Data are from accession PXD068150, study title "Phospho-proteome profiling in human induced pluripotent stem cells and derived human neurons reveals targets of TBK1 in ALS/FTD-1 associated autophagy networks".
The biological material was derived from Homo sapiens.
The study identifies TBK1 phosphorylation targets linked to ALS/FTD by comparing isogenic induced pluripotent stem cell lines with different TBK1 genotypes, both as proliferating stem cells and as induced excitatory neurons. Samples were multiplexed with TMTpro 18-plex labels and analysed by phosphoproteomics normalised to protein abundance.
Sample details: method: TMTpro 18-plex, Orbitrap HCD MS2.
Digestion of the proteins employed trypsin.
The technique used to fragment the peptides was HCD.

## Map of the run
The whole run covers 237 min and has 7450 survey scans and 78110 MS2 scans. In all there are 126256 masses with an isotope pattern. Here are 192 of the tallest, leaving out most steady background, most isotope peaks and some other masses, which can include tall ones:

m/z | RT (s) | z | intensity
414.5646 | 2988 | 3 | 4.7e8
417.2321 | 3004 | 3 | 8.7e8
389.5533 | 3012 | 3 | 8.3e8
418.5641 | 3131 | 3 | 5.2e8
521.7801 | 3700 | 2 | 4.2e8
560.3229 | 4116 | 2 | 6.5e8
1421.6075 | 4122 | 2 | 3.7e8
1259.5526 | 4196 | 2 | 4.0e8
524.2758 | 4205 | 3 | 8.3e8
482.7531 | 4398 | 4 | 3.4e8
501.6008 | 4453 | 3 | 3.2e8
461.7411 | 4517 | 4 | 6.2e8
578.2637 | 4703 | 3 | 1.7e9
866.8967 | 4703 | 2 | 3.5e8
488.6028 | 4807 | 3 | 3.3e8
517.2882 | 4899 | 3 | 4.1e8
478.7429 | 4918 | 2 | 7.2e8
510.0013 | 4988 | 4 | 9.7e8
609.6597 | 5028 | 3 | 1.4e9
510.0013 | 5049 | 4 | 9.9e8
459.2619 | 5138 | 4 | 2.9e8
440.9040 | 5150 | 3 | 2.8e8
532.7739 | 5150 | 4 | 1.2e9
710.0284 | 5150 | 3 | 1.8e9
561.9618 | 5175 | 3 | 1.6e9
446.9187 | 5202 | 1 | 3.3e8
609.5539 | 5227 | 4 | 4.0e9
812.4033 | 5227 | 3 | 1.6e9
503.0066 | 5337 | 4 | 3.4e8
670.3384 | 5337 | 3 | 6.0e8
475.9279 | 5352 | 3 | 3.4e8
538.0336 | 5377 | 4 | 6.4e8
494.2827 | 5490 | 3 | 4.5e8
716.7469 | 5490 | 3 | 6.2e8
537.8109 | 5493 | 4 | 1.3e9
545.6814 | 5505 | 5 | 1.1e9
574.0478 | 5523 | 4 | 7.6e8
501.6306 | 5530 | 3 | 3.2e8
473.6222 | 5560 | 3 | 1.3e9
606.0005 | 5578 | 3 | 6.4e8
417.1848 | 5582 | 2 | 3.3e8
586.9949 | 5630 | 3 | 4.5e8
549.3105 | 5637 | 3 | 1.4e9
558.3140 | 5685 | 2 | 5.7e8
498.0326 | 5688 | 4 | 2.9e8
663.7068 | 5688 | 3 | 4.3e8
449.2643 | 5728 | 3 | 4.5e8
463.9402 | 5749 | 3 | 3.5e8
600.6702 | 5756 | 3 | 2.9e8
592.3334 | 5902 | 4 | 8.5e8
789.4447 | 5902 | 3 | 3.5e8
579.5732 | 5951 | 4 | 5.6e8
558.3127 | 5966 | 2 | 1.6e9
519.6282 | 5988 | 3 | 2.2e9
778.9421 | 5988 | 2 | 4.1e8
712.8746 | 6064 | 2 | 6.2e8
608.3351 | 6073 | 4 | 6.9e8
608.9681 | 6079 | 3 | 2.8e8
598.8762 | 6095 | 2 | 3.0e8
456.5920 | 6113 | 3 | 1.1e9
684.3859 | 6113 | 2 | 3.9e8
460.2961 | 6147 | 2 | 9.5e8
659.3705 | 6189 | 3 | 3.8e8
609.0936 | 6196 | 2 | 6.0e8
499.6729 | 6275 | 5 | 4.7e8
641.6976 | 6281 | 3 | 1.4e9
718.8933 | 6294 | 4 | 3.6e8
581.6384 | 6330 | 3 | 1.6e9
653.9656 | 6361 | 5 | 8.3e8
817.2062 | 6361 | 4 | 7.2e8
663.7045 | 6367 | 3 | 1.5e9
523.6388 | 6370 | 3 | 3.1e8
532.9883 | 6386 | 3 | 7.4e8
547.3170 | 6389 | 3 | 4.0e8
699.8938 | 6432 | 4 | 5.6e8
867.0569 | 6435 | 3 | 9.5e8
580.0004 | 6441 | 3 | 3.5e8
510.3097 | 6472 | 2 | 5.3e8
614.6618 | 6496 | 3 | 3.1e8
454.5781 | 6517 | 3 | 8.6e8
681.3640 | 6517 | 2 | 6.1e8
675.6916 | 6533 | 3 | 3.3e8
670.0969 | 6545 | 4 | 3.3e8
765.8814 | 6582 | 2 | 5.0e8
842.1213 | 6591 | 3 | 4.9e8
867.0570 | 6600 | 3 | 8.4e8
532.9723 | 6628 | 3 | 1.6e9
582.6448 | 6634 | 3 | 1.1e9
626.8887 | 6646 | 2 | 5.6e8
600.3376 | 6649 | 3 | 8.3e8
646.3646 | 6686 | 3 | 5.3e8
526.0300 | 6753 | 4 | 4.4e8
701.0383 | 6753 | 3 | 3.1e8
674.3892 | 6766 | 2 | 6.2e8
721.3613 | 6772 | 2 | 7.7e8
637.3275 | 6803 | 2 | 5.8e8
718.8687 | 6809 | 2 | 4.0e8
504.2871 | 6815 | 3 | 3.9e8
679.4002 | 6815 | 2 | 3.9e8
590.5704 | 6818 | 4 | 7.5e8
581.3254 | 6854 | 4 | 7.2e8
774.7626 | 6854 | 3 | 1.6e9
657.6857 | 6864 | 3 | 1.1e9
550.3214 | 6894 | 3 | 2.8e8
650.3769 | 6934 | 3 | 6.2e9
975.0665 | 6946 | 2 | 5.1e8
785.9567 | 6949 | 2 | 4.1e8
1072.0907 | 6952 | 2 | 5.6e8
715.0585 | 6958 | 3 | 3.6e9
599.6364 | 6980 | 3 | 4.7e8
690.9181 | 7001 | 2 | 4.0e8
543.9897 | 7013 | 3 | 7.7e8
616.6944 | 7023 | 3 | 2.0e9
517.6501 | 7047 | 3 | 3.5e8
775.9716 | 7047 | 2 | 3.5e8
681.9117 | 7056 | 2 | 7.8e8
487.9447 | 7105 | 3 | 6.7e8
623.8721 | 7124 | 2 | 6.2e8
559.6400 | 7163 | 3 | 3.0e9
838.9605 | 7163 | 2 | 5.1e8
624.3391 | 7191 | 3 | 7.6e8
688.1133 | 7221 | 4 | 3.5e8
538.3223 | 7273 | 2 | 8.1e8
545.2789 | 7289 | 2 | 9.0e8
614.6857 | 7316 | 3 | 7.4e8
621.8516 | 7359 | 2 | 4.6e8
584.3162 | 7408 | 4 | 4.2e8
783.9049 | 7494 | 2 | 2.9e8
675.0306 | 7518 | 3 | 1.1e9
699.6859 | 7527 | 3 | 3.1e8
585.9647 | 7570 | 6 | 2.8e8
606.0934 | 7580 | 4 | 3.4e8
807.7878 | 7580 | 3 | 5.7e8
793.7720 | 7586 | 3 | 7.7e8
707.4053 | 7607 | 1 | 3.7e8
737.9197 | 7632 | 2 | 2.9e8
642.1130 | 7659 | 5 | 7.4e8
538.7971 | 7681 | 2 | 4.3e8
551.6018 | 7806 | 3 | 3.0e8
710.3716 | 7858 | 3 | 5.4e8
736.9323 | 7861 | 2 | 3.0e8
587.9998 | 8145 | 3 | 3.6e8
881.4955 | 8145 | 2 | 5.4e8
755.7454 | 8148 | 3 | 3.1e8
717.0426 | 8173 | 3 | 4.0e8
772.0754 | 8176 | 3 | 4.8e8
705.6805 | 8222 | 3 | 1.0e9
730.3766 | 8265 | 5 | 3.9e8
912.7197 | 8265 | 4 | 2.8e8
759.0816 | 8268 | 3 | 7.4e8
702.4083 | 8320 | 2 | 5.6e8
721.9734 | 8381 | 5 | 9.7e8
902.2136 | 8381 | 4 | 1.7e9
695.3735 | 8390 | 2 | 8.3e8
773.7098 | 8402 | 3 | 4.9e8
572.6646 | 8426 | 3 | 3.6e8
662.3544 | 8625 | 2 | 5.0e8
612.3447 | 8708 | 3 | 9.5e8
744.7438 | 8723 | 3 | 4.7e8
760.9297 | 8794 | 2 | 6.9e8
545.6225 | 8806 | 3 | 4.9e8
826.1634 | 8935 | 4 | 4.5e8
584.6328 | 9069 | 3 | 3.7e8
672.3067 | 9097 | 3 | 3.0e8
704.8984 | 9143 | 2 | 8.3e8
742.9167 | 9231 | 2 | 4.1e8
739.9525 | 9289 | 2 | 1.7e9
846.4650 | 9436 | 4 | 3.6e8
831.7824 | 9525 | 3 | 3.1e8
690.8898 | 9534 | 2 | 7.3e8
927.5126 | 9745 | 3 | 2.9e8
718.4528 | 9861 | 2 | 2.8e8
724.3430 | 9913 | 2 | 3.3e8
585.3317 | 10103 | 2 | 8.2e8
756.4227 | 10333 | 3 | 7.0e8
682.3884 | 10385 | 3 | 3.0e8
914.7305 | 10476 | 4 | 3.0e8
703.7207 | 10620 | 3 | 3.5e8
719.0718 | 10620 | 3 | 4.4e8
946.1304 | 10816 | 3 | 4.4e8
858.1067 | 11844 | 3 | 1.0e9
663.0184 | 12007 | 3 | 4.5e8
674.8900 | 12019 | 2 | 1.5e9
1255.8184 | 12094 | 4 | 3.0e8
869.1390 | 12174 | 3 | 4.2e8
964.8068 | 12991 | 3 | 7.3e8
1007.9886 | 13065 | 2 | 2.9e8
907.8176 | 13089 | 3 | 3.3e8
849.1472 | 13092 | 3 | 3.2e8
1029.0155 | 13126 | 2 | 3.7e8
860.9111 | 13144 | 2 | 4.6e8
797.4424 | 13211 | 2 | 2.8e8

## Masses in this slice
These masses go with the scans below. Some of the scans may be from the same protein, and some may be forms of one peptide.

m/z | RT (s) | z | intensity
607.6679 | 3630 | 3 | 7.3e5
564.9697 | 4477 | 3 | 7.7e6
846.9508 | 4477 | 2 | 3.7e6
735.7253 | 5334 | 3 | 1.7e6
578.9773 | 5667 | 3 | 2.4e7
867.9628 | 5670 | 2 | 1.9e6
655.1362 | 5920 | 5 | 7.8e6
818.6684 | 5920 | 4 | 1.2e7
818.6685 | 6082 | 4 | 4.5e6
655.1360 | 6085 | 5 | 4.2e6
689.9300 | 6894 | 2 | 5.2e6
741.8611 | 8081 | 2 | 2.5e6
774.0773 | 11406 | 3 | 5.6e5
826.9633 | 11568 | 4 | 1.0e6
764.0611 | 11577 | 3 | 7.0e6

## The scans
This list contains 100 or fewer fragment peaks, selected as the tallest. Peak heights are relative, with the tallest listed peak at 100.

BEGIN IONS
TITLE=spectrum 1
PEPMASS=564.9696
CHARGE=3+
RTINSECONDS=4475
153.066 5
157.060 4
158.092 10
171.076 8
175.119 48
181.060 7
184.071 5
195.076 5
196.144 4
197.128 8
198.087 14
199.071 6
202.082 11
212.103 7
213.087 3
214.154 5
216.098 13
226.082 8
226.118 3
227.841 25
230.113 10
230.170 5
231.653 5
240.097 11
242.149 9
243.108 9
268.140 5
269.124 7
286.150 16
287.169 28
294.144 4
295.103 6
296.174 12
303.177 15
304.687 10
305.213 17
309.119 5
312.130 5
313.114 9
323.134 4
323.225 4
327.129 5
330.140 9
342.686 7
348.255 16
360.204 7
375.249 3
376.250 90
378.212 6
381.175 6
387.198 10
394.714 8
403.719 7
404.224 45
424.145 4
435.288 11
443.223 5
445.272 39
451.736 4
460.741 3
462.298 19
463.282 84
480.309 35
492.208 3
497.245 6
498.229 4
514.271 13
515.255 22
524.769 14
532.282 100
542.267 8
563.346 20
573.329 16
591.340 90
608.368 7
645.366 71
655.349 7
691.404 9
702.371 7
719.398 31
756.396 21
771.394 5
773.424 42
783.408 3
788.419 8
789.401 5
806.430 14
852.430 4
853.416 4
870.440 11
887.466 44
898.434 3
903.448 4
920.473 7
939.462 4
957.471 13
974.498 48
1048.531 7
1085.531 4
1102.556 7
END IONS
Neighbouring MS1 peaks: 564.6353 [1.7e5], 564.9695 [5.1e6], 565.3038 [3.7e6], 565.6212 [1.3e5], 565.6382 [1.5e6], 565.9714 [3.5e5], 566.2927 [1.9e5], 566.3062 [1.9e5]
Leading candidate: (tmtpro)-ASQQSNQIQTQR - confident, 99%
From: CTD small phosphatase-like protein 2 (CTDSPL2, Q05D32)
Interpreted peaks: y4 at 532.282; b1 at 376.250; b3 at 591.340; b2 at 463.282; y5 at 645.366; y8 at 974.498; y1 at 175.119; y3 at 404.224; y7 at 887.466; y6 at 773.424; b2-H2O at 445.272; b4 at 719.398; y4-NH3 at 515.255; y6-NH3 at 756.396; a3 at 563.346; intact tag at 305.213; a1 at 348.255; b3-H2O at 573.329; y2-NH3 at 286.150; y2 at 303.177; b5 at 806.430; int. SQ-H2O at 198.087; y4-H2O at 514.271; int. SQ at 216.098; y8-NH3 at 957.471; y7-NH3 at 870.440; int. SN at 202.082; a2 at 435.288; y1-NH3 at 158.092; int. QT at 230.113; y3-NH3 at 387.198; a4 at 691.404; int. QI at 242.149; int. QSN at 330.140; int. NQ at 243.108; b5-H2O at 788.419; b7 at 1048.531; y9 at 1102.556; int. QT-H2O at 212.103; b4-NH3 at 702.371; b6 at 920.473; y6-H2O 2+ at 378.212; int. SN-H2O at 184.071; b5-NH3 at 789.401; int. QSN-H2O at 312.130; int. QI-CO at 214.154; int. SNQI at 443.223; y9-NH3 at 1085.531; b6-NH3 at 903.448

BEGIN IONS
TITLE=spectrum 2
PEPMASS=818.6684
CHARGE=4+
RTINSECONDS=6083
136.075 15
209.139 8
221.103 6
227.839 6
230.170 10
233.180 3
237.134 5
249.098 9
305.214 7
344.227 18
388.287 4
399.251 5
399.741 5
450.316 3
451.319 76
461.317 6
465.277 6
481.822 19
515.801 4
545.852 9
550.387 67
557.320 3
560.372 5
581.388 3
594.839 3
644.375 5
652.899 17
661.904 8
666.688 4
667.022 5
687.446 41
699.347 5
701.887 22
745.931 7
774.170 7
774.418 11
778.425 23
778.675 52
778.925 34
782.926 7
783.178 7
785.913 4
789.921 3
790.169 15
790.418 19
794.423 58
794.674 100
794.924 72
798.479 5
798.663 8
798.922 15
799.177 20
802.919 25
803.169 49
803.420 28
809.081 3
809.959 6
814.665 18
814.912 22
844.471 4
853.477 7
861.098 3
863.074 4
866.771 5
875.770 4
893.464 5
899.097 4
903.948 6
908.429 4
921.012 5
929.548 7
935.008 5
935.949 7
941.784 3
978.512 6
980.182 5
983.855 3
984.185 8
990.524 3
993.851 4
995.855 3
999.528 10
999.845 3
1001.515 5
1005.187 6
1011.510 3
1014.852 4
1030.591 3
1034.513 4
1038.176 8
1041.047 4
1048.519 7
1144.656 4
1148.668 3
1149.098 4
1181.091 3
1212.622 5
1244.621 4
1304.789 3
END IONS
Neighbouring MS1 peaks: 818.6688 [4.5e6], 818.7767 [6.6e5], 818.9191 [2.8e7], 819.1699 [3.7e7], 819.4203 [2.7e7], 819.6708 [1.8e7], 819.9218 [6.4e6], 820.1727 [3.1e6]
Leading candidate: (tmtpro)-RK(tmtpro)S(ph)QVNGEAGSYEM(ox)TNQHVK(tmtpro) - fairly confident, 90%
From: CTD small phosphatase-like protein 2 (CTDSPL2, Q05D32)
Interpreted peaks: y1 at 451.319; b8 2+ isotope at 794.924; y2 at 550.387; b8 2+ at 794.423; y3 at 687.446; b3-H3PO4 2+ at 481.822; y3 2+ at 344.227; immonium Y at 136.075; b4-H3PO4 2+ at 545.852; y14 2+ at 935.949; intact tag at 305.214; y5 at 929.548; y5 2+ at 465.277; y14-CH4SO 2+ at 903.948; b1 at 461.317; y4-NH3 at 798.479; b11-NH3 2+ at 893.464; b5 2+ at 644.375; y4-NH3 2+ at 399.741; y6 2+ at 515.801; b8-NH3 2+ at 785.913; y6 at 1030.591; b4 2+ at 594.839

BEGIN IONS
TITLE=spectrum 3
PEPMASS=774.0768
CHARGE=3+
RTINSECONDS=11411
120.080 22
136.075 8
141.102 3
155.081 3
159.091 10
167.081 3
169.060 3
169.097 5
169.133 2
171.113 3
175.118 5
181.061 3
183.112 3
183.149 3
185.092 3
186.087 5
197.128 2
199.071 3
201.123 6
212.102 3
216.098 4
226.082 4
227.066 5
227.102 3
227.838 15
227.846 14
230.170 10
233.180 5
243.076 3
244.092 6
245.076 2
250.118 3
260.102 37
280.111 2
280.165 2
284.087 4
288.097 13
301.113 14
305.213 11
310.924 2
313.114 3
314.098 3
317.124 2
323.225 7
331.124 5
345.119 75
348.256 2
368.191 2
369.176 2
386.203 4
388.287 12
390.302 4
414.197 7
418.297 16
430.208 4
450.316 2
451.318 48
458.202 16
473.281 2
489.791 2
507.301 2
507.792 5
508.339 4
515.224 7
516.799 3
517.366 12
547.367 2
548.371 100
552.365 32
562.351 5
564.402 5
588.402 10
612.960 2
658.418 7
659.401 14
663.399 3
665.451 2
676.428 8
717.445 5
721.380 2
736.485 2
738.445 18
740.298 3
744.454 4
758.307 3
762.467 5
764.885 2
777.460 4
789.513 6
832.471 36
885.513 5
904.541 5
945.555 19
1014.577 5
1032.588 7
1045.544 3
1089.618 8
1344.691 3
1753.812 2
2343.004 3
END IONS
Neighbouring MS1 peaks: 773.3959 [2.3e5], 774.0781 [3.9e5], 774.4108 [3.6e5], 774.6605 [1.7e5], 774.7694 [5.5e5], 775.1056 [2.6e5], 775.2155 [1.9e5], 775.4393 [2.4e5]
Leading candidate: (tmtpro)-LVAEDLSQDC(cam)FWTK(tmtpro) - confident, 99%
From: Protein diaphanous homolog 1 (DIAPH1, O60610)
Interpreted peaks: y1 at 451.318; b5 at 832.471; y2 at 552.365; immonium F at 120.080; b6 at 945.555; y3 at 738.445; b1 at 418.297; b2 at 517.366; intact tag at 305.213; immonium W at 159.091; b3 at 588.402; b7 at 1032.588; int. SQD at 331.124; b4 at 717.445; y4 at 885.513; b7-H2O at 1014.577; a1 at 390.302; y5 at 1045.544; int. SQD-H2O at 313.114

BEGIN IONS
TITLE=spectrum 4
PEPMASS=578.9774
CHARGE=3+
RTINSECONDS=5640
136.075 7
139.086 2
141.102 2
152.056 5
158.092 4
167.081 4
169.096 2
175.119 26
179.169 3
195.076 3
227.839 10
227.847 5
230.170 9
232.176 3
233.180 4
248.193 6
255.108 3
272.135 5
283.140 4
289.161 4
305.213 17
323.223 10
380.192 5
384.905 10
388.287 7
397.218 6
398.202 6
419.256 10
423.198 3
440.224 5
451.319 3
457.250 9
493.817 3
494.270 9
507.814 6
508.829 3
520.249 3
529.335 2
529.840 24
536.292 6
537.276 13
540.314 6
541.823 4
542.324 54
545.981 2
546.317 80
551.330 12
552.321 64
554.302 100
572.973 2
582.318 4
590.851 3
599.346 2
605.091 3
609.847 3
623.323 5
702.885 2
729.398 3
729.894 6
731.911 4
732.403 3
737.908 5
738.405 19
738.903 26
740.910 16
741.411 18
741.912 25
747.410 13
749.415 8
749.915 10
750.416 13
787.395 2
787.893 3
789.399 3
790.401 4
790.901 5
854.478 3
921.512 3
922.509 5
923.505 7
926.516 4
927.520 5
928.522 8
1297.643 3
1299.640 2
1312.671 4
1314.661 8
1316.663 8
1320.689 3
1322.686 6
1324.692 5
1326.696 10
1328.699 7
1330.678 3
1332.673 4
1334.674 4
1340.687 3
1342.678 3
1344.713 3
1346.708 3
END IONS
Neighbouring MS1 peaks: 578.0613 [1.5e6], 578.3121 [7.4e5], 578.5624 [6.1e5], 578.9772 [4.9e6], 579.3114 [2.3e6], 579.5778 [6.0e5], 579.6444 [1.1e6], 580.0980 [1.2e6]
Leading candidate: (tmtpro)-NYK(tmtpro)S(ph)PPANR - confident, 99%
From: Protein PRR14L (PRR14L, Q5THK1)
Interpreted peaks: y5 at 554.302; prec-H3PO4 3+ at 546.317; b4-H3PO4 2+ at 542.324; y1 at 175.119; intact tag at 305.213; y5-NH3 at 537.276; b1 at 419.256; y4 at 457.250; y8 at 1316.663; immonium Y at 136.075; b3 2+ at 507.814; int. PPAN at 380.192; y2-NH3 at 272.135; y6-H3PO4 at 623.323; y4-NH3 at 440.224; y1-NH3 at 158.092; b2 at 582.318; int. PAN at 283.140; b8-H3PO4 2+ at 731.911; y2 at 289.161; y8-H3PO4 2+ at 609.847; b5-H3PO4 2+ at 590.851; y8-NH3 at 1299.640; prec-H2O 3+ at 572.973

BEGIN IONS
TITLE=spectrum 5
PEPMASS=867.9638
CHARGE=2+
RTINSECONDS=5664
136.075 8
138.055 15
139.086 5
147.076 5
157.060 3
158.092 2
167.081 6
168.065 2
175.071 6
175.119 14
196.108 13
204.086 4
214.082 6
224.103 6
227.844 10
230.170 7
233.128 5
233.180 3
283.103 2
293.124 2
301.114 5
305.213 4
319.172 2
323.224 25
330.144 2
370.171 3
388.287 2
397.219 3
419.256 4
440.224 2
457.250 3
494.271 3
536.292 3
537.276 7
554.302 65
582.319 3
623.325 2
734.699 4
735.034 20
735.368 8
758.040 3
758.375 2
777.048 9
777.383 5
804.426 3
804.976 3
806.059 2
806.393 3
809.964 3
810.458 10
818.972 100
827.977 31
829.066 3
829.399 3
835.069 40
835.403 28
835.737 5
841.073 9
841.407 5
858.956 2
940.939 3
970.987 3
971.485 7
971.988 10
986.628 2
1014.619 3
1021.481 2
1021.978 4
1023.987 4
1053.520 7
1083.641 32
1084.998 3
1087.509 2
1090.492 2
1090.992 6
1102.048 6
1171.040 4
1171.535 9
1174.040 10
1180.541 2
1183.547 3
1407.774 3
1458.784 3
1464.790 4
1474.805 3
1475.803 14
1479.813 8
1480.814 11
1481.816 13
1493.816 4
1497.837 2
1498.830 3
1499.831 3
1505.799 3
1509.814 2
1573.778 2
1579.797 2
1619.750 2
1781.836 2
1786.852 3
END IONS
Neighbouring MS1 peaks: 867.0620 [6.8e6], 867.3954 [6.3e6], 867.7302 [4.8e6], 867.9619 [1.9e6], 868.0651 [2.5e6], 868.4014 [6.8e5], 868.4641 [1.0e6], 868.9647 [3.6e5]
The same neutral mass as scan 4, at another charge and at about the same time. Recurring here: that scan's b1, b2, y1, y4 and y5.
Leading candidate: (tmtpro)-NYK(tmtpro)S(ph)PPANR - confident, 99%
From: Protein PRR14L (PRR14L, Q5THK1)
Interpreted peaks: prec-H3PO4 2+ at 818.972; y5 at 554.302; b4-H3PO4 at 1083.641; y1 at 175.119; immonium Y at 136.075; y5-NH3 at 537.276; b1 at 419.256; intact tag at 305.213; b3 at 1014.619; b2 at 582.319; y4 at 457.250; y4-NH3 at 440.224; a3 at 986.628; y6-H3PO4 at 623.325; prec-H2O 2+ at 858.956; y1-NH3 at 158.092

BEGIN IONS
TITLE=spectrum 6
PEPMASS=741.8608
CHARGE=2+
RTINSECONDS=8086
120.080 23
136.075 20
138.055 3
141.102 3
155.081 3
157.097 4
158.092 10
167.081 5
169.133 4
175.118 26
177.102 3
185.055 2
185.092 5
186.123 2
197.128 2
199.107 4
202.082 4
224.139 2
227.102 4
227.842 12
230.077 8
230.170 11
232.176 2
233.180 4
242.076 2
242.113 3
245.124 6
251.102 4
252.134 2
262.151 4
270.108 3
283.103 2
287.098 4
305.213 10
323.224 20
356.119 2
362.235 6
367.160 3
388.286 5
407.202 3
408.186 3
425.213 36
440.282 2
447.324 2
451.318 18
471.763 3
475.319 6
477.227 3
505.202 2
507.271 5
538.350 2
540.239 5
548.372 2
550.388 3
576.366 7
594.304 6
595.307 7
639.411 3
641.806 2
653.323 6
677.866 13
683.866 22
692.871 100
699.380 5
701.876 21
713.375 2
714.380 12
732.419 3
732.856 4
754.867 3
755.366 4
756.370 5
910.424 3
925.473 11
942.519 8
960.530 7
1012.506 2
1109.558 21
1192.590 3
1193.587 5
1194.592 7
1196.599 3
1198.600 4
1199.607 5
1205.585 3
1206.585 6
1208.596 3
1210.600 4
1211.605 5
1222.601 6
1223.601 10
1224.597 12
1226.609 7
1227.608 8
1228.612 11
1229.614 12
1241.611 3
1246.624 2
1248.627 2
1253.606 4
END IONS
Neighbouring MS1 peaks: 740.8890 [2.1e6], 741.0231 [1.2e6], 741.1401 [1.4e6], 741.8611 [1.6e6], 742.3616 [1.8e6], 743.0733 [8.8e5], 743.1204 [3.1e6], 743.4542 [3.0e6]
Leading candidate: (tmtpro)-GLTS(ph)SIDYSR - tentative, 60%; (tmtpro)-GLTSS(ph)IDYSR - doubtful, 35%
Positional isomers that this scan does not fully resolve.
From: Centrosomal protein of 162 kDa (CEP162, Q5TB80)
Interpreted peaks for the first candidate: prec-H3PO4 2+ at 692.871; y3 at 425.213; y1 at 175.118; immonium Y at 136.075; b6-H2O at 925.473; intact tag at 305.213; y1-NH3 at 158.092; b7-H3PO4 at 960.530; b3 at 576.366; y2-NH3 at 245.124; b2 at 475.319; b1 at 362.235; y5 at 653.323; y4 at 540.239; y2 at 262.151; prec-H2O 2+ at 732.856; b5-H3PO4 at 732.419; y8-H3PO4 at 910.424; y3-NH3 at 408.186; y3-H2O at 407.202; a3 at 548.372; a2 at 447.324

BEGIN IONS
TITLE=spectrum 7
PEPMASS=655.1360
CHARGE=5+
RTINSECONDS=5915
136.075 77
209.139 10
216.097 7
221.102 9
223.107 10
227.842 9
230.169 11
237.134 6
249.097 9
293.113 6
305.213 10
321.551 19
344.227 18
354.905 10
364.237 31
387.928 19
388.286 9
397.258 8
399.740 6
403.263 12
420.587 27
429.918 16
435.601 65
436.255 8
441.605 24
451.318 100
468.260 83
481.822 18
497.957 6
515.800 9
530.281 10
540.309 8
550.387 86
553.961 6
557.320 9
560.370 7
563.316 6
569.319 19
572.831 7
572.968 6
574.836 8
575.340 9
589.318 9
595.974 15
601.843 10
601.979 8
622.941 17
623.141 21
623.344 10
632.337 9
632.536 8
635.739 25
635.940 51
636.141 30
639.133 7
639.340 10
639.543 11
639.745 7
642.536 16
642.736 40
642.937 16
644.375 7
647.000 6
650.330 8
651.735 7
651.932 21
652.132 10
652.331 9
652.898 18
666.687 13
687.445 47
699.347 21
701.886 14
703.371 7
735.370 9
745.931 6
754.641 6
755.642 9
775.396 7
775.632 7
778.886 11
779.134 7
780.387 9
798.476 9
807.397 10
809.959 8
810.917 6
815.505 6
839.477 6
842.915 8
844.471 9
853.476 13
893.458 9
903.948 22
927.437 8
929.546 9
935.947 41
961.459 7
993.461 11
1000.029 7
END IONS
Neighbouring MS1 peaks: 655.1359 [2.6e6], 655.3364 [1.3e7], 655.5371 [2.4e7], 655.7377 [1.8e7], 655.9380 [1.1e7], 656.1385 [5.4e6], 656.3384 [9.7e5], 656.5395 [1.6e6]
Same neutral mass as scan 2, at another charge, but 3 min earlier. Recurring here: scan 2's b5 2+, y1, y2, y3, y3 2+, y5, y6 2+ and y14 2+.
Leading candidate: (tmtpro)-RK(tmtpro)S(ph)QVNGEAGSYEM(ox)TNQHVK(tmtpro) - fairly confident, 90%
From: CTD small phosphatase-like protein 2 (CTDSPL2, Q05D32)
Interpreted peaks: y1 at 451.318; y2 at 550.387; immonium Y at 136.075; y3 at 687.445; y14 2+ at 935.947; y14-CH4SO 2+ at 903.948; prec-NH3 5+ isotope at 651.932; y3 2+ at 344.227; b3-H3PO4 2+ at 481.822; b5 3+ at 429.918; y10 2+ at 778.886; prec-NH3 5+ 2nd isotope at 652.132; y11 2+ at 807.397; intact tag at 305.213; y7 2+ at 589.318; prec-NH3 5+ 3rd isotope at 652.331; y5 at 929.546; b11-NH3 2+ at 893.458; y4-NH3 at 798.476; y7-CH4SO 2+ at 557.320; y9 2+ at 735.370; y6 2+ at 515.800; y12 2+ at 842.915; y14-NH3 2+ at 927.437; int. AGS at 216.097; prec-NH3 5+ at 651.735; y9-CH4SO 2+ at 703.371; b5 2+ at 644.375; y11-CH4SO 2+ at 775.396; y4 at 815.505; y4-NH3 2+ at 399.740; y12-CH4SO 2+ at 810.917

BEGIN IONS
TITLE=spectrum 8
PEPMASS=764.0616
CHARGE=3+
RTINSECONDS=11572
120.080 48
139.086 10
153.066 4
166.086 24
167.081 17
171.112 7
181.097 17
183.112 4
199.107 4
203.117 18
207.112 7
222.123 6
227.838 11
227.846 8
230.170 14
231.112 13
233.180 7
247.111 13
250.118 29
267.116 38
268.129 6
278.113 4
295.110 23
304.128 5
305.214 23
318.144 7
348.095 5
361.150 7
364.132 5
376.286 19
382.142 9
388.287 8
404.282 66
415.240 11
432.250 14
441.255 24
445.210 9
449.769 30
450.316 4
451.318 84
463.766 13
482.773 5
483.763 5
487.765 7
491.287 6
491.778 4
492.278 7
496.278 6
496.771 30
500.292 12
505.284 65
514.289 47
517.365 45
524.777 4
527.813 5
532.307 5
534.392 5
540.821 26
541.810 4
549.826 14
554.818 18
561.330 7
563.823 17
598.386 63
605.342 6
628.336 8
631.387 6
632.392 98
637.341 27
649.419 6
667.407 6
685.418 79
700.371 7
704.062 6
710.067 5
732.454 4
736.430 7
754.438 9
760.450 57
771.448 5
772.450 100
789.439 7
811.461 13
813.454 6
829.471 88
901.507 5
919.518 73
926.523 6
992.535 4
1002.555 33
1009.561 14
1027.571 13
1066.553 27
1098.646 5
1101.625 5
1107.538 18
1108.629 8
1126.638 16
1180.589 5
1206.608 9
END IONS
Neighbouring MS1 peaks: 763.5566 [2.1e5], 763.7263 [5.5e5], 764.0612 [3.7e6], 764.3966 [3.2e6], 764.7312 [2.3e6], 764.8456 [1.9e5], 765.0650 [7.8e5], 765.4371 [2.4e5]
Leading candidate: (tmtpro)-VLDQS(ph)PTVM(ox)FSSFK(tmtpro) - confident, 99%
From: Protein PRR14L (PRR14L, Q5THK1)
Interpreted peaks: y4 at 772.450; b3 at 632.392; b5-H3PO4 at 829.471; y1 at 451.318; y3 at 685.418; y5 at 919.518; b1 at 404.282; y2 at 598.386; b4 at 760.450; immonium F at 120.080; b2 at 517.365; int. M(ox)F-CO at 267.116; y6-CH4SO at 1002.555; y6 at 1066.553; int. M(ox)F at 295.110; intact tag at 305.214; a1 at 376.286; b7-H2O at 1107.538; int. PT-H2O at 181.097; b8-H3PO4 at 1126.638; int. VM(ox) at 247.111; b7-H3PO4 at 1027.571; int. M(ox)FS at 382.142; int. PTVM(ox) at 445.210; y4-H2O at 754.438; b8-H2O at 1206.608; int. PT-CO at 171.112; b6-H3PO4 at 926.523; y3-H2O at 667.407; y7-CH4SO at 1101.625; int. M(ox)FS-H2O at 364.132; y5-H2O at 901.507; a4 at 732.454; int. PT at 199.107; y6-H2O 2+ at 524.777

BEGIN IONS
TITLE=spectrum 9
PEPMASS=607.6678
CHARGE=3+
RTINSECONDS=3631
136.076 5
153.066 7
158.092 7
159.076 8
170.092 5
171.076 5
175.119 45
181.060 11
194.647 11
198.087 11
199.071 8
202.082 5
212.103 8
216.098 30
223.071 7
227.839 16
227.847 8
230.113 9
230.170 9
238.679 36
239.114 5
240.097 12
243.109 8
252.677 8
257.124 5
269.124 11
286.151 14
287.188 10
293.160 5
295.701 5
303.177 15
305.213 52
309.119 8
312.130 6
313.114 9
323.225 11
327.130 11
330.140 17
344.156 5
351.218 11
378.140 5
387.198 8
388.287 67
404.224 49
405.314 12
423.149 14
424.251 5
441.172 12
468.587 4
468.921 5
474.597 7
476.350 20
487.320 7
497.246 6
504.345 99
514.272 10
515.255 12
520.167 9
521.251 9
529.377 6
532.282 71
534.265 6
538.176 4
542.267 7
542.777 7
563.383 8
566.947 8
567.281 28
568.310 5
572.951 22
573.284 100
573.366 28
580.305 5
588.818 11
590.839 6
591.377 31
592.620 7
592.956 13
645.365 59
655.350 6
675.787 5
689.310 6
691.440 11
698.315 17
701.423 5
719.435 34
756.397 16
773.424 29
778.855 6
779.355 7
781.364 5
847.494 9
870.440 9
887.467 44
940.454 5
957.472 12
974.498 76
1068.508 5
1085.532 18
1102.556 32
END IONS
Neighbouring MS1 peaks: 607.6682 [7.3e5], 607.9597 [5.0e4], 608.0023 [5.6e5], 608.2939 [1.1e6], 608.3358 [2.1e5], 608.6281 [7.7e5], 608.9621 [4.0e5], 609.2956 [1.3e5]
Against scan 1, this peptide measures about 128.09 Da heavier. The peaks in common include that scan's y2, y3, y4, y5, y6, y7, y8 and y9. Shifted by that mass: that scan's b1 to 504.345 (b2 here), b2 to 591.377 (b3 here), b3 to 719.435 (b4 here), b4 to 847.494 (b5 here).
Leading candidate: (tmtpro)-KASQQSNQIQTQR - leaning, 65%; K(tmtpro)ASQQSNQIQTQR - doubtful, 30%
Positional isomers that this scan does not fully resolve.
From: CTD small phosphatase-like protein 2 (CTDSPL2, Q05D32)
Interpreted peaks for the first candidate: b2 at 504.345; y8 at 974.498; y4 at 532.282; y5 at 645.365; intact tag at 305.213; y3 at 404.224; y1 at 175.119; y7 at 887.467; b4 at 719.435; y9 at 1102.556; b3 at 591.377; int. SQ at 216.098; y6 at 773.424; b3-H2O at 573.366; a2 at 476.350; y9-NH3 at 1085.532; int. QSN at 330.140; y6-NH3 at 756.397; y2 at 303.177; y2-NH3 at 286.151; y4-NH3 at 515.255; a1 at 405.314; y8-NH3 at 957.472; int. SQ-H2O at 198.087; a4 at 691.440; b4-H2O 2+ at 351.218; b8 2+ at 588.818; b3-H2O 2+ at 287.188; y4-H2O at 514.272; y7-NH3 at 870.440; b5 at 847.494; int. QT at 230.113; b2 2+ at 252.677; a3 at 563.383; int. QT-H2O at 212.103; int. AS at 159.076; int. NQ at 243.109; y3-NH3 at 387.198; y9-H2O 2+ at 542.777; y1-NH3 at 158.092; b2-NH3 at 487.320; int. QSN-H2O at 312.130; b8-NH3 2+ at 580.305; int. SQQ at 344.156; int. QQ at 257.124; b5 2+ at 424.251; int. SN at 202.082; b4-H2O at 701.423

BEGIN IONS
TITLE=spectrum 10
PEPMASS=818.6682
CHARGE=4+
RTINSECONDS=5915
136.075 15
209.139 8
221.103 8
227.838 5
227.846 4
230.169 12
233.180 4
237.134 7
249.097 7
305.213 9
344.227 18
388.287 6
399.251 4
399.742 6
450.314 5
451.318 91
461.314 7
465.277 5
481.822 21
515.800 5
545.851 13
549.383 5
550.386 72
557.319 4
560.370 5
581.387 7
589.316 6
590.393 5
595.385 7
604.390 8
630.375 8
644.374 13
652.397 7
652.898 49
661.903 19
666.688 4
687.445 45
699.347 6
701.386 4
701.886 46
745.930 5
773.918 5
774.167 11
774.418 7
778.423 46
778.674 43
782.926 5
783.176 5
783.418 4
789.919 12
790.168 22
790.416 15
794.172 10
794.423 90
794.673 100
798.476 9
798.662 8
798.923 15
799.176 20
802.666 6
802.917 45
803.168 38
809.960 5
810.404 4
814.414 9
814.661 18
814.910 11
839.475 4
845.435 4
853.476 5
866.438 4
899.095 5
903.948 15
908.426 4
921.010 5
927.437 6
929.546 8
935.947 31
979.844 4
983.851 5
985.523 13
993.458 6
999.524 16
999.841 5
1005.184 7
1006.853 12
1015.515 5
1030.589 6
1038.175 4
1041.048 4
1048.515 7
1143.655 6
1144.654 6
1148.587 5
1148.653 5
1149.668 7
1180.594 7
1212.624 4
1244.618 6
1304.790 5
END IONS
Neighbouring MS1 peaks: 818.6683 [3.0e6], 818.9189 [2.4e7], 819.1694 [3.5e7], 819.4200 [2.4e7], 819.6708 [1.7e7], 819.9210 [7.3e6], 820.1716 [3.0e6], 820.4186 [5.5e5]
The same neutral mass as scan 7, in a different charge state and at about the same time. Shared peaks include that scan's y1, y2, y3, y3 2+, y5, y6 2+, y7 2+ and y14 2+.
Leading candidate: (tmtpro)-RK(tmtpro)S(ph)QVNGEAGSYEM(ox)TNQHVK(tmtpro) - fairly confident, 90%
From: CTD small phosphatase-like protein 2 (CTDSPL2, Q05D32)
Interpreted peaks: y1 at 451.318; b8 2+ at 794.423; y2 at 550.386; y3 at 687.445; y14 2+ at 935.947; b3-H3PO4 2+ at 481.822; prec-NH3 4+ isotope at 814.661; y3 2+ at 344.227; immonium Y at 136.075; y14-CH4SO 2+ at 903.948; b5 2+ at 644.374; b4-H3PO4 2+ at 545.851; prec-NH3 4+ 2nd isotope at 814.910; prec-H3PO4 4+ at 794.172; prec-NH3 4+ at 814.414; intact tag at 305.213; y4-NH3 at 798.476; y5 at 929.546; b1 at 461.314; b5-H3PO4 2+ at 595.385; prec-CH4SO 4+ at 802.666; y4-NH3 2+ at 399.742; y6 at 1030.589; y7 2+ at 589.316; y14-NH3 2+ at 927.437; y6 2+ at 515.800; y5 2+ at 465.277; y7-CH4SO 2+ at 557.319

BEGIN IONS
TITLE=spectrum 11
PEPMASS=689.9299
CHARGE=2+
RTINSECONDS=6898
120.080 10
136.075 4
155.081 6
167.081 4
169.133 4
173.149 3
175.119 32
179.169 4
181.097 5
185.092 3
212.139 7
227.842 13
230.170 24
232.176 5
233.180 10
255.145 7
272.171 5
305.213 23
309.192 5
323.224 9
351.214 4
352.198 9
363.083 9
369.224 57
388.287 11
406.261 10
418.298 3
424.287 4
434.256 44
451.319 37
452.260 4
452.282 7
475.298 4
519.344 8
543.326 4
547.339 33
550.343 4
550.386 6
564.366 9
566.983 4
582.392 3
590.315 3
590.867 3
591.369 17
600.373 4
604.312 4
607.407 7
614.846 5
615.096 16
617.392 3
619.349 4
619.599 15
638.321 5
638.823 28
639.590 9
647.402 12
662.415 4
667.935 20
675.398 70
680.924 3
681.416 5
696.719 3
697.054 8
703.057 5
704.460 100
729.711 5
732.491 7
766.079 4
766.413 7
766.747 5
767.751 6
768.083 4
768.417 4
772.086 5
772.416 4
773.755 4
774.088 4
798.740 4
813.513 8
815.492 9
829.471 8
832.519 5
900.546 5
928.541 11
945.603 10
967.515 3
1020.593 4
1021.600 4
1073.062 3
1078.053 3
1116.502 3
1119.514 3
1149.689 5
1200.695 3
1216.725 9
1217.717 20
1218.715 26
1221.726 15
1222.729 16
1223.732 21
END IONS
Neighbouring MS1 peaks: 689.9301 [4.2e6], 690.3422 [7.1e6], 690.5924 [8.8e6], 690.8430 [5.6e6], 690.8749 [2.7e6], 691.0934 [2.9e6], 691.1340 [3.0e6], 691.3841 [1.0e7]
Leading candidate: (tmtpro)-ELQPGVK(tmtpro) - confident, 99%
From: E3 SUMO-protein ligase PIAS4 (PIAS4, Q8N2W9)
Interpreted peaks: y4 at 704.460; b3 at 675.398; b1 at 434.256; y1 at 451.319; b2 at 547.339; intact tag at 305.213; a3 at 647.402; b6 at 928.541; a1 at 406.261; y6 at 945.603; y5-NH3 at 815.492; b5 at 829.471; a2 at 519.344; y3 at 607.407; y2 at 550.386; a6 at 900.546; prec-NH3 2+ at 681.416; y5 at 832.519; prec-H2O 2+ at 680.924

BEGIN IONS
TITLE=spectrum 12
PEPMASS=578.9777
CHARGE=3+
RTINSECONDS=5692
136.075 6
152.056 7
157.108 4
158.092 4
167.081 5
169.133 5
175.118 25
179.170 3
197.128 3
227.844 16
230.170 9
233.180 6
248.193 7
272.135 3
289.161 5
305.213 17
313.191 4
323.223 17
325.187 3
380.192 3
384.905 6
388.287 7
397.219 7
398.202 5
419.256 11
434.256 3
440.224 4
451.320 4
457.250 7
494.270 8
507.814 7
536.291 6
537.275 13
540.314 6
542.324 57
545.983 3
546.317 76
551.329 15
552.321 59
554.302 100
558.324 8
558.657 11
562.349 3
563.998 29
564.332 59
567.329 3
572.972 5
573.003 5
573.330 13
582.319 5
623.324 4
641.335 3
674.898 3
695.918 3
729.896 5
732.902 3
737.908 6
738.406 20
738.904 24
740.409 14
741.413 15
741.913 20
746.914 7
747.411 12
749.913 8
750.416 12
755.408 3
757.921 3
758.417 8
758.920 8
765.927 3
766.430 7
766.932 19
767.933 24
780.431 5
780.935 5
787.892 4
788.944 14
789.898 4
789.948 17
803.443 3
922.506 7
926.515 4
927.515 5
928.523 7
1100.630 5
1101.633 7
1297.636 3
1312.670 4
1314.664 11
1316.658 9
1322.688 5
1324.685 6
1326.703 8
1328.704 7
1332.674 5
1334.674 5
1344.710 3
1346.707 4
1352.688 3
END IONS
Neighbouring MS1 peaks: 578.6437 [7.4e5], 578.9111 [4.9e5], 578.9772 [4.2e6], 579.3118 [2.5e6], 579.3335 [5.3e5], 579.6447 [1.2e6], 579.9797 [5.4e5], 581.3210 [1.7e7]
The same precursor as scan 4. Recurring here: that scan's b1, b2, b3 2+, y1, y2, y4, y5 and y8.
Leading candidate: (tmtpro)-NYK(tmtpro)S(ph)PPANR - confident, 99%
From: Protein PRR14L (PRR14L, Q5THK1)
Interpreted peaks: y5 at 554.302; prec-H3PO4 3+ at 546.317; b4-H3PO4 2+ at 542.324; y1 at 175.118; intact tag at 305.213; y5-NH3 at 537.275; b1 at 419.256; y8 at 1316.658; y4 at 457.250; b3 2+ at 507.814; immonium Y at 136.075; prec-H2O 3+ at 572.972; b2 at 582.319; y2 at 289.161; y6-H3PO4 at 623.324; y4-NH3 at 440.224; y1-NH3 at 158.092; y1-H2O at 157.108; int. PPAN at 380.192; b7-H3PO4 2+ at 674.898; y2-NH3 at 272.135

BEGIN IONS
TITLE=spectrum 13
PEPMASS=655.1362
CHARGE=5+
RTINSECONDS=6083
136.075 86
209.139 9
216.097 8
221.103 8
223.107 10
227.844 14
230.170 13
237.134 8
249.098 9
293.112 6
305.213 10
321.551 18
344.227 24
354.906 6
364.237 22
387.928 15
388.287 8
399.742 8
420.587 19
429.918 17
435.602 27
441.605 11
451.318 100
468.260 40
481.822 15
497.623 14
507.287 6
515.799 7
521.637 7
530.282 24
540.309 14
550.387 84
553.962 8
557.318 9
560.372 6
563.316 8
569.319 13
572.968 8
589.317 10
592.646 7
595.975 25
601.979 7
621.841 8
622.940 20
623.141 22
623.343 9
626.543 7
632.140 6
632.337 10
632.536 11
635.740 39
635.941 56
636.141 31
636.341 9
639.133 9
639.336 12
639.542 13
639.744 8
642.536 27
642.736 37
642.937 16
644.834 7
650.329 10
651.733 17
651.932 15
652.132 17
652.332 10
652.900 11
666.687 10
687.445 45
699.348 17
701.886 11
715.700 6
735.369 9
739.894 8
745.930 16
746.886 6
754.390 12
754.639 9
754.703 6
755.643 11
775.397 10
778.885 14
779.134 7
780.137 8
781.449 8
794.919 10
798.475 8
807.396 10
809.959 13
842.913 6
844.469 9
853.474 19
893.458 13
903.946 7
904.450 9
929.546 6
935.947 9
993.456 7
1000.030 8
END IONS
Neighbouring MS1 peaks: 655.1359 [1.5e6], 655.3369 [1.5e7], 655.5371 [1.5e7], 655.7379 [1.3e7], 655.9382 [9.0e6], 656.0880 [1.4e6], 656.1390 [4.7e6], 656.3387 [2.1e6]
Same neutral mass as scan 2, at another charge and at about the same time. Shared peaks include scan 2's y1, y2, y3, y3 2+, y5, y6 2+ and y14 2+.
Leading candidate: (tmtpro)-RK(tmtpro)S(ph)QVNGEAGSYEM(ox)TNQHVK(tmtpro) - fairly confident, 90%
From: CTD small phosphatase-like protein 2 (CTDSPL2, Q05D32)
Interpreted peaks: y1 at 451.318; immonium Y at 136.075; y2 at 550.387; y3 at 687.445; y3 2+ at 344.227; prec-NH3 5+ 2nd isotope at 652.132; prec-NH3 5+ at 651.733; b5 3+ at 429.918; b3-H3PO4 2+ at 481.822; prec-NH3 5+ isotope at 651.932; y10 2+ at 778.885; b11-NH3 2+ at 893.458; prec-NH3 5+ 3rd isotope at 652.332; y11 2+ at 807.396; intact tag at 305.213; y11-CH4SO 2+ at 775.397; y7 2+ at 589.317; y9 2+ at 735.369; y14 2+ at 935.947; y7-CH4SO 2+ at 557.318; y14-CH4SO 2+ isotope at 904.450; y4-NH3 at 798.475; int. AGS at 216.097; y4-NH3 2+ at 399.742; y14-CH4SO 2+ at 903.946; y8-H2O 2+ at 644.834; y6 2+ at 515.799; y10-CH4SO 2+ at 746.886; y5 at 929.546; y12 2+ at 842.913; y6-NH3 2+ at 507.287

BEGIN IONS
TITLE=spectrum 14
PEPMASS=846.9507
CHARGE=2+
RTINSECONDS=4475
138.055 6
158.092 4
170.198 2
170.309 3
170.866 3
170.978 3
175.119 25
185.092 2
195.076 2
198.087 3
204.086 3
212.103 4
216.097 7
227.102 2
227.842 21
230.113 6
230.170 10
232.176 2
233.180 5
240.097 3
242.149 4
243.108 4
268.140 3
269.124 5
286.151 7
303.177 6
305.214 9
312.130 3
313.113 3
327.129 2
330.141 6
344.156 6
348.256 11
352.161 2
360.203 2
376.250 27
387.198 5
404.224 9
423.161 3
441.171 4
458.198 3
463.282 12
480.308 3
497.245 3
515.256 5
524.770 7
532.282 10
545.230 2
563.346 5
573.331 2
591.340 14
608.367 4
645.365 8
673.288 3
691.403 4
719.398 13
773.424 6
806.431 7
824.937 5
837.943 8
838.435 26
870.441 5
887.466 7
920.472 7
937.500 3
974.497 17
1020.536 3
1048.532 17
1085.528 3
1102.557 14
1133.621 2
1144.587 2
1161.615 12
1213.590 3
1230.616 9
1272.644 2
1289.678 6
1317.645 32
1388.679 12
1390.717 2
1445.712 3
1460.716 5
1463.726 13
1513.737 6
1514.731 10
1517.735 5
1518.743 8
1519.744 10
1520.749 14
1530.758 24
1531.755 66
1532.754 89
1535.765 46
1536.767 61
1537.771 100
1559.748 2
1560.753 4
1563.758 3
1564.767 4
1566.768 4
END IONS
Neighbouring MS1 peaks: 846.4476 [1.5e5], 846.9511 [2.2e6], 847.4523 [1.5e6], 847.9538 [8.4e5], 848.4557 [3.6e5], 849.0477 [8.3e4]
Same neutral mass as scan 1, in a different charge state and at about the same time. Shared peaks include scan 1's y2, y3, y4, y5, y6, y7, y8 and y9.
Leading candidate: (tmtpro)-ASQQSNQIQTQR - confident, 99%
From: CTD small phosphatase-like protein 2 (CTDSPL2, Q05D32)
Interpreted peaks: y11 at 1317.645; b1 at 376.250; prec-NH3 2+ at 838.435; y1 at 175.119; b7 at 1048.532; y8 at 974.497; y9 at 1102.557; b3 at 591.340; b4 at 719.398; b2 at 463.282; b8 at 1161.615; a1 at 348.256; y4 at 532.282; y10 at 1230.616; y3 at 404.224; intact tag at 305.214; prec-H2O 2+ at 837.943; y5 at 645.365; b6 at 920.472; b5 at 806.431; y7 at 887.466; y2-NH3 at 286.151; b9 at 1289.678; y2 at 303.177; int. QSN at 330.141; int. SQQ at 344.156; y6 at 773.424; y4-NH3 at 515.256; a3 at 563.346; y3-NH3 at 387.198; y7-NH3 at 870.441; y1-NH3 at 158.092; a4 at 691.403; int. QSN-H2O at 312.130; y10-NH3 at 1213.590; a7 at 1020.536; int. QQSN at 458.198; y9-NH3 at 1085.528; b10 at 1390.717; b8-NH3 at 1144.587; a8 at 1133.621; b9-NH3 at 1272.644; b3-H2O at 573.331

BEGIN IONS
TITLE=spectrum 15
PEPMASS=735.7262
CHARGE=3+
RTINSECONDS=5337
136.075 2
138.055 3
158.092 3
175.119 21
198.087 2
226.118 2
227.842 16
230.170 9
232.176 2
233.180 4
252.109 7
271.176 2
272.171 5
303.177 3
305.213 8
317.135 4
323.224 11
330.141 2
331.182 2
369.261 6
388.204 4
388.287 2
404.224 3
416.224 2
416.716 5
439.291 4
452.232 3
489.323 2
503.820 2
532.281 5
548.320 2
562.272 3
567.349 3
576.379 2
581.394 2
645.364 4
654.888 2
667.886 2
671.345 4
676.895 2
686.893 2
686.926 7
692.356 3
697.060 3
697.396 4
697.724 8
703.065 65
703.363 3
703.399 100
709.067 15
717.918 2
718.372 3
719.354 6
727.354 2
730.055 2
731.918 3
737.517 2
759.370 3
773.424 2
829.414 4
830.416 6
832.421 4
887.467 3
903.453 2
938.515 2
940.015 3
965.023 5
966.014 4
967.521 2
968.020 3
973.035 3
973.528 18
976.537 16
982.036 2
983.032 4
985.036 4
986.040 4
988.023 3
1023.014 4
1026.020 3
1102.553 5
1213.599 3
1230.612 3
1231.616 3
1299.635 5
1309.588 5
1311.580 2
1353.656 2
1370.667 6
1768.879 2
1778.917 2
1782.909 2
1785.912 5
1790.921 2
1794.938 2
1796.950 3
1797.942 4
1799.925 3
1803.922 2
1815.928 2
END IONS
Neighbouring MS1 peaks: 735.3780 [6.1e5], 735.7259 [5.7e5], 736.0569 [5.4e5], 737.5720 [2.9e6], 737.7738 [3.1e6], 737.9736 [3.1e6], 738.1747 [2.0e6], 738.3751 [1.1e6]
Compared with scan 1, the neutral mass is about 512.27 Da heavier. Shared peaks include scan 1's y1, y2, y3, y4, y5, y6, y7 and y9.
Leading candidate: (tmtpro)-K(tmtpro)AS(ph)QQSNQIQTQR - confident, 99%
From: CTD small phosphatase-like protein 2 (CTDSPL2, Q05D32)
Interpreted peaks: prec-H3PO4 3+ isotope at 703.399; prec-H3PO4 3+ at 703.065; y1 at 175.119; intact tag at 305.213; y12-H3PO4 at 1370.667; b1 2+ at 369.261; y11-H3PO4 at 1299.635; y9 at 1102.553; y4 at 532.281; y5 at 645.364; b3-H3PO4 2+ at 439.291; b5-H3PO4 2+ at 567.349; y1-NH3 at 158.092; y7 at 887.467; y10-NH3 at 1213.599; y10 isotope at 1231.616; b8-H3PO4 2+ at 731.918; y3 at 404.224; y2 at 303.177; y10 at 1230.612; y6 at 773.424; b7-H3PO4 2+ at 667.886; prec-NH3 3+ at 730.055; b1 at 737.517; int. QSN at 330.141

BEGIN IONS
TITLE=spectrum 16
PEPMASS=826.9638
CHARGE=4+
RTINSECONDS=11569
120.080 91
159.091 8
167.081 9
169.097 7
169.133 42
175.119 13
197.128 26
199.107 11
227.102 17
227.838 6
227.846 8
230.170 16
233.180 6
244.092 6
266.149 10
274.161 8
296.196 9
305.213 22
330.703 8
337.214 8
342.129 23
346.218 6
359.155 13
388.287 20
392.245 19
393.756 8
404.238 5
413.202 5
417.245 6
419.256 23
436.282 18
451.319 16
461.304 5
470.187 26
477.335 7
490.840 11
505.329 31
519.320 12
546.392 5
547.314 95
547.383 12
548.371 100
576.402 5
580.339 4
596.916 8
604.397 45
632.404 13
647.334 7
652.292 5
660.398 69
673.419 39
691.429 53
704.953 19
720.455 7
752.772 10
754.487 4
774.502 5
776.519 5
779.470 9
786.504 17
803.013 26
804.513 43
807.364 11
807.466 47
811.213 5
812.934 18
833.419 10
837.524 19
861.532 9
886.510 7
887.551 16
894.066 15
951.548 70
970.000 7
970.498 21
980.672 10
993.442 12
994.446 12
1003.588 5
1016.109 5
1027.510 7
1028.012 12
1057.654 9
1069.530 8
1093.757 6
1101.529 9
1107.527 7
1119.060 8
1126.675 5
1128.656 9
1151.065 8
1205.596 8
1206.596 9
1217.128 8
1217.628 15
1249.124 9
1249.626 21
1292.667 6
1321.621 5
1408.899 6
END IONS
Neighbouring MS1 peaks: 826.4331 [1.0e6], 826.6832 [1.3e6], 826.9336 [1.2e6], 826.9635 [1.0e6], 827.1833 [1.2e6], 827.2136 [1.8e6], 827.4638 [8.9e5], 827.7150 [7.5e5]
Leading candidate: (tmtpro)-SIVSLM(ox)PEDQIS(ph)PVSEVLK(tmtpro)PK(tmtpro) - confident, 99%
From: Protein PRR14L (PRR14L, Q5THK1)
Interpreted peaks: y2 at 548.371; b6 at 951.548; b4 at 691.429; b3 at 604.397; b5 at 804.513; b4-H2O at 673.419; b2 at 505.329; y9 2+ at 803.013; int. PEDQ at 470.187; int. PED at 342.129; intact tag at 305.213; y10-H3PO4 2+ at 837.524; y7 2+ at 704.953; b1 at 392.245; b5-H2O at 786.504; y1 at 451.319; b6-CH4SO at 887.551; y11-H3PO4 2+ at 894.066; y4 2+ at 547.383; y3 2+ at 490.840; y3 at 980.672; y15-H3PO4 2+ at 1128.656; y5 2+ at 596.916; y10 2+ at 886.510; a2 at 477.335; y4 at 1093.757; b9 at 1292.667; y7 at 1408.899; int. EVLK(tmtpro) at 774.502; a5 at 776.519; int. PVSE at 413.202; a3 at 576.402; y8 2+ at 754.487

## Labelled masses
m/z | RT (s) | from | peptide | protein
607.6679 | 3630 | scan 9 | (tmtpro)-KASQQSNQIQTQR (site uncertain) | CTDSPL2
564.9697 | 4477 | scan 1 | (tmtpro)-ASQQSNQIQTQR | CTDSPL2
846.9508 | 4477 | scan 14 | (tmtpro)-ASQQSNQIQTQR | CTDSPL2
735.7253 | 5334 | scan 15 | (tmtpro)-K(tmtpro)AS(ph)QQSNQIQTQR | CTDSPL2
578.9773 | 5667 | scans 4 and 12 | (tmtpro)-NYK(tmtpro)S(ph)PPANR | PRR14L
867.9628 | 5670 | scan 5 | (tmtpro)-NYK(tmtpro)S(ph)PPANR | PRR14L
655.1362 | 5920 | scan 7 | (tmtpro)-RK(tmtpro)S(ph)QVNGEAGSYEM(ox)TNQHVK(tmtpro) | CTDSPL2
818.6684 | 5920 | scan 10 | (tmtpro)-RK(tmtpro)S(ph)QVNGEAGSYEM(ox)TNQHVK(tmtpro) | CTDSPL2
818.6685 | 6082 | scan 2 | (tmtpro)-RK(tmtpro)S(ph)QVNGEAGSYEM(ox)TNQHVK(tmtpro) | CTDSPL2
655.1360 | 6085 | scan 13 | (tmtpro)-RK(tmtpro)S(ph)QVNGEAGSYEM(ox)TNQHVK(tmtpro) | CTDSPL2
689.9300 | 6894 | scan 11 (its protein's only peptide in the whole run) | (tmtpro)-ELQPGVK(tmtpro) | PIAS4 (rests on one peptide)
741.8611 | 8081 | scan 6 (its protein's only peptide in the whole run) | (tmtpro)-GLTS(ph)SIDYSR (site uncertain) | CEP162 (rests on one peptide)
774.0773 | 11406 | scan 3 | (tmtpro)-LVAEDLSQDC(cam)FWTK(tmtpro) | DIAPH1
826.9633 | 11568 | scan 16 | (tmtpro)-SIVSLM(ox)PEDQIS(ph)PVSEVLK(tmtpro)PK(tmtpro) | PRR14L
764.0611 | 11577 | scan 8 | (tmtpro)-VLDQS(ph)PTVM(ox)FSSFK(tmtpro) | PRR14L

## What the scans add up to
- Scans 1, 2, 7, 9, 10, 13, 14 and 15: 3 peptides of CTD small phosphatase-like protein 2 (CTDSPL2, Q05D32). These scans cover residues 7-19 and 102-121 of its 466 residues.
- Scans 4, 5, 8, 12 and 16: 3 peptides of Protein PRR14L (PRR14L, Q5THK1). These scans cover residues 571-591, 941-954 and 2052-2060 of its 2151 residues.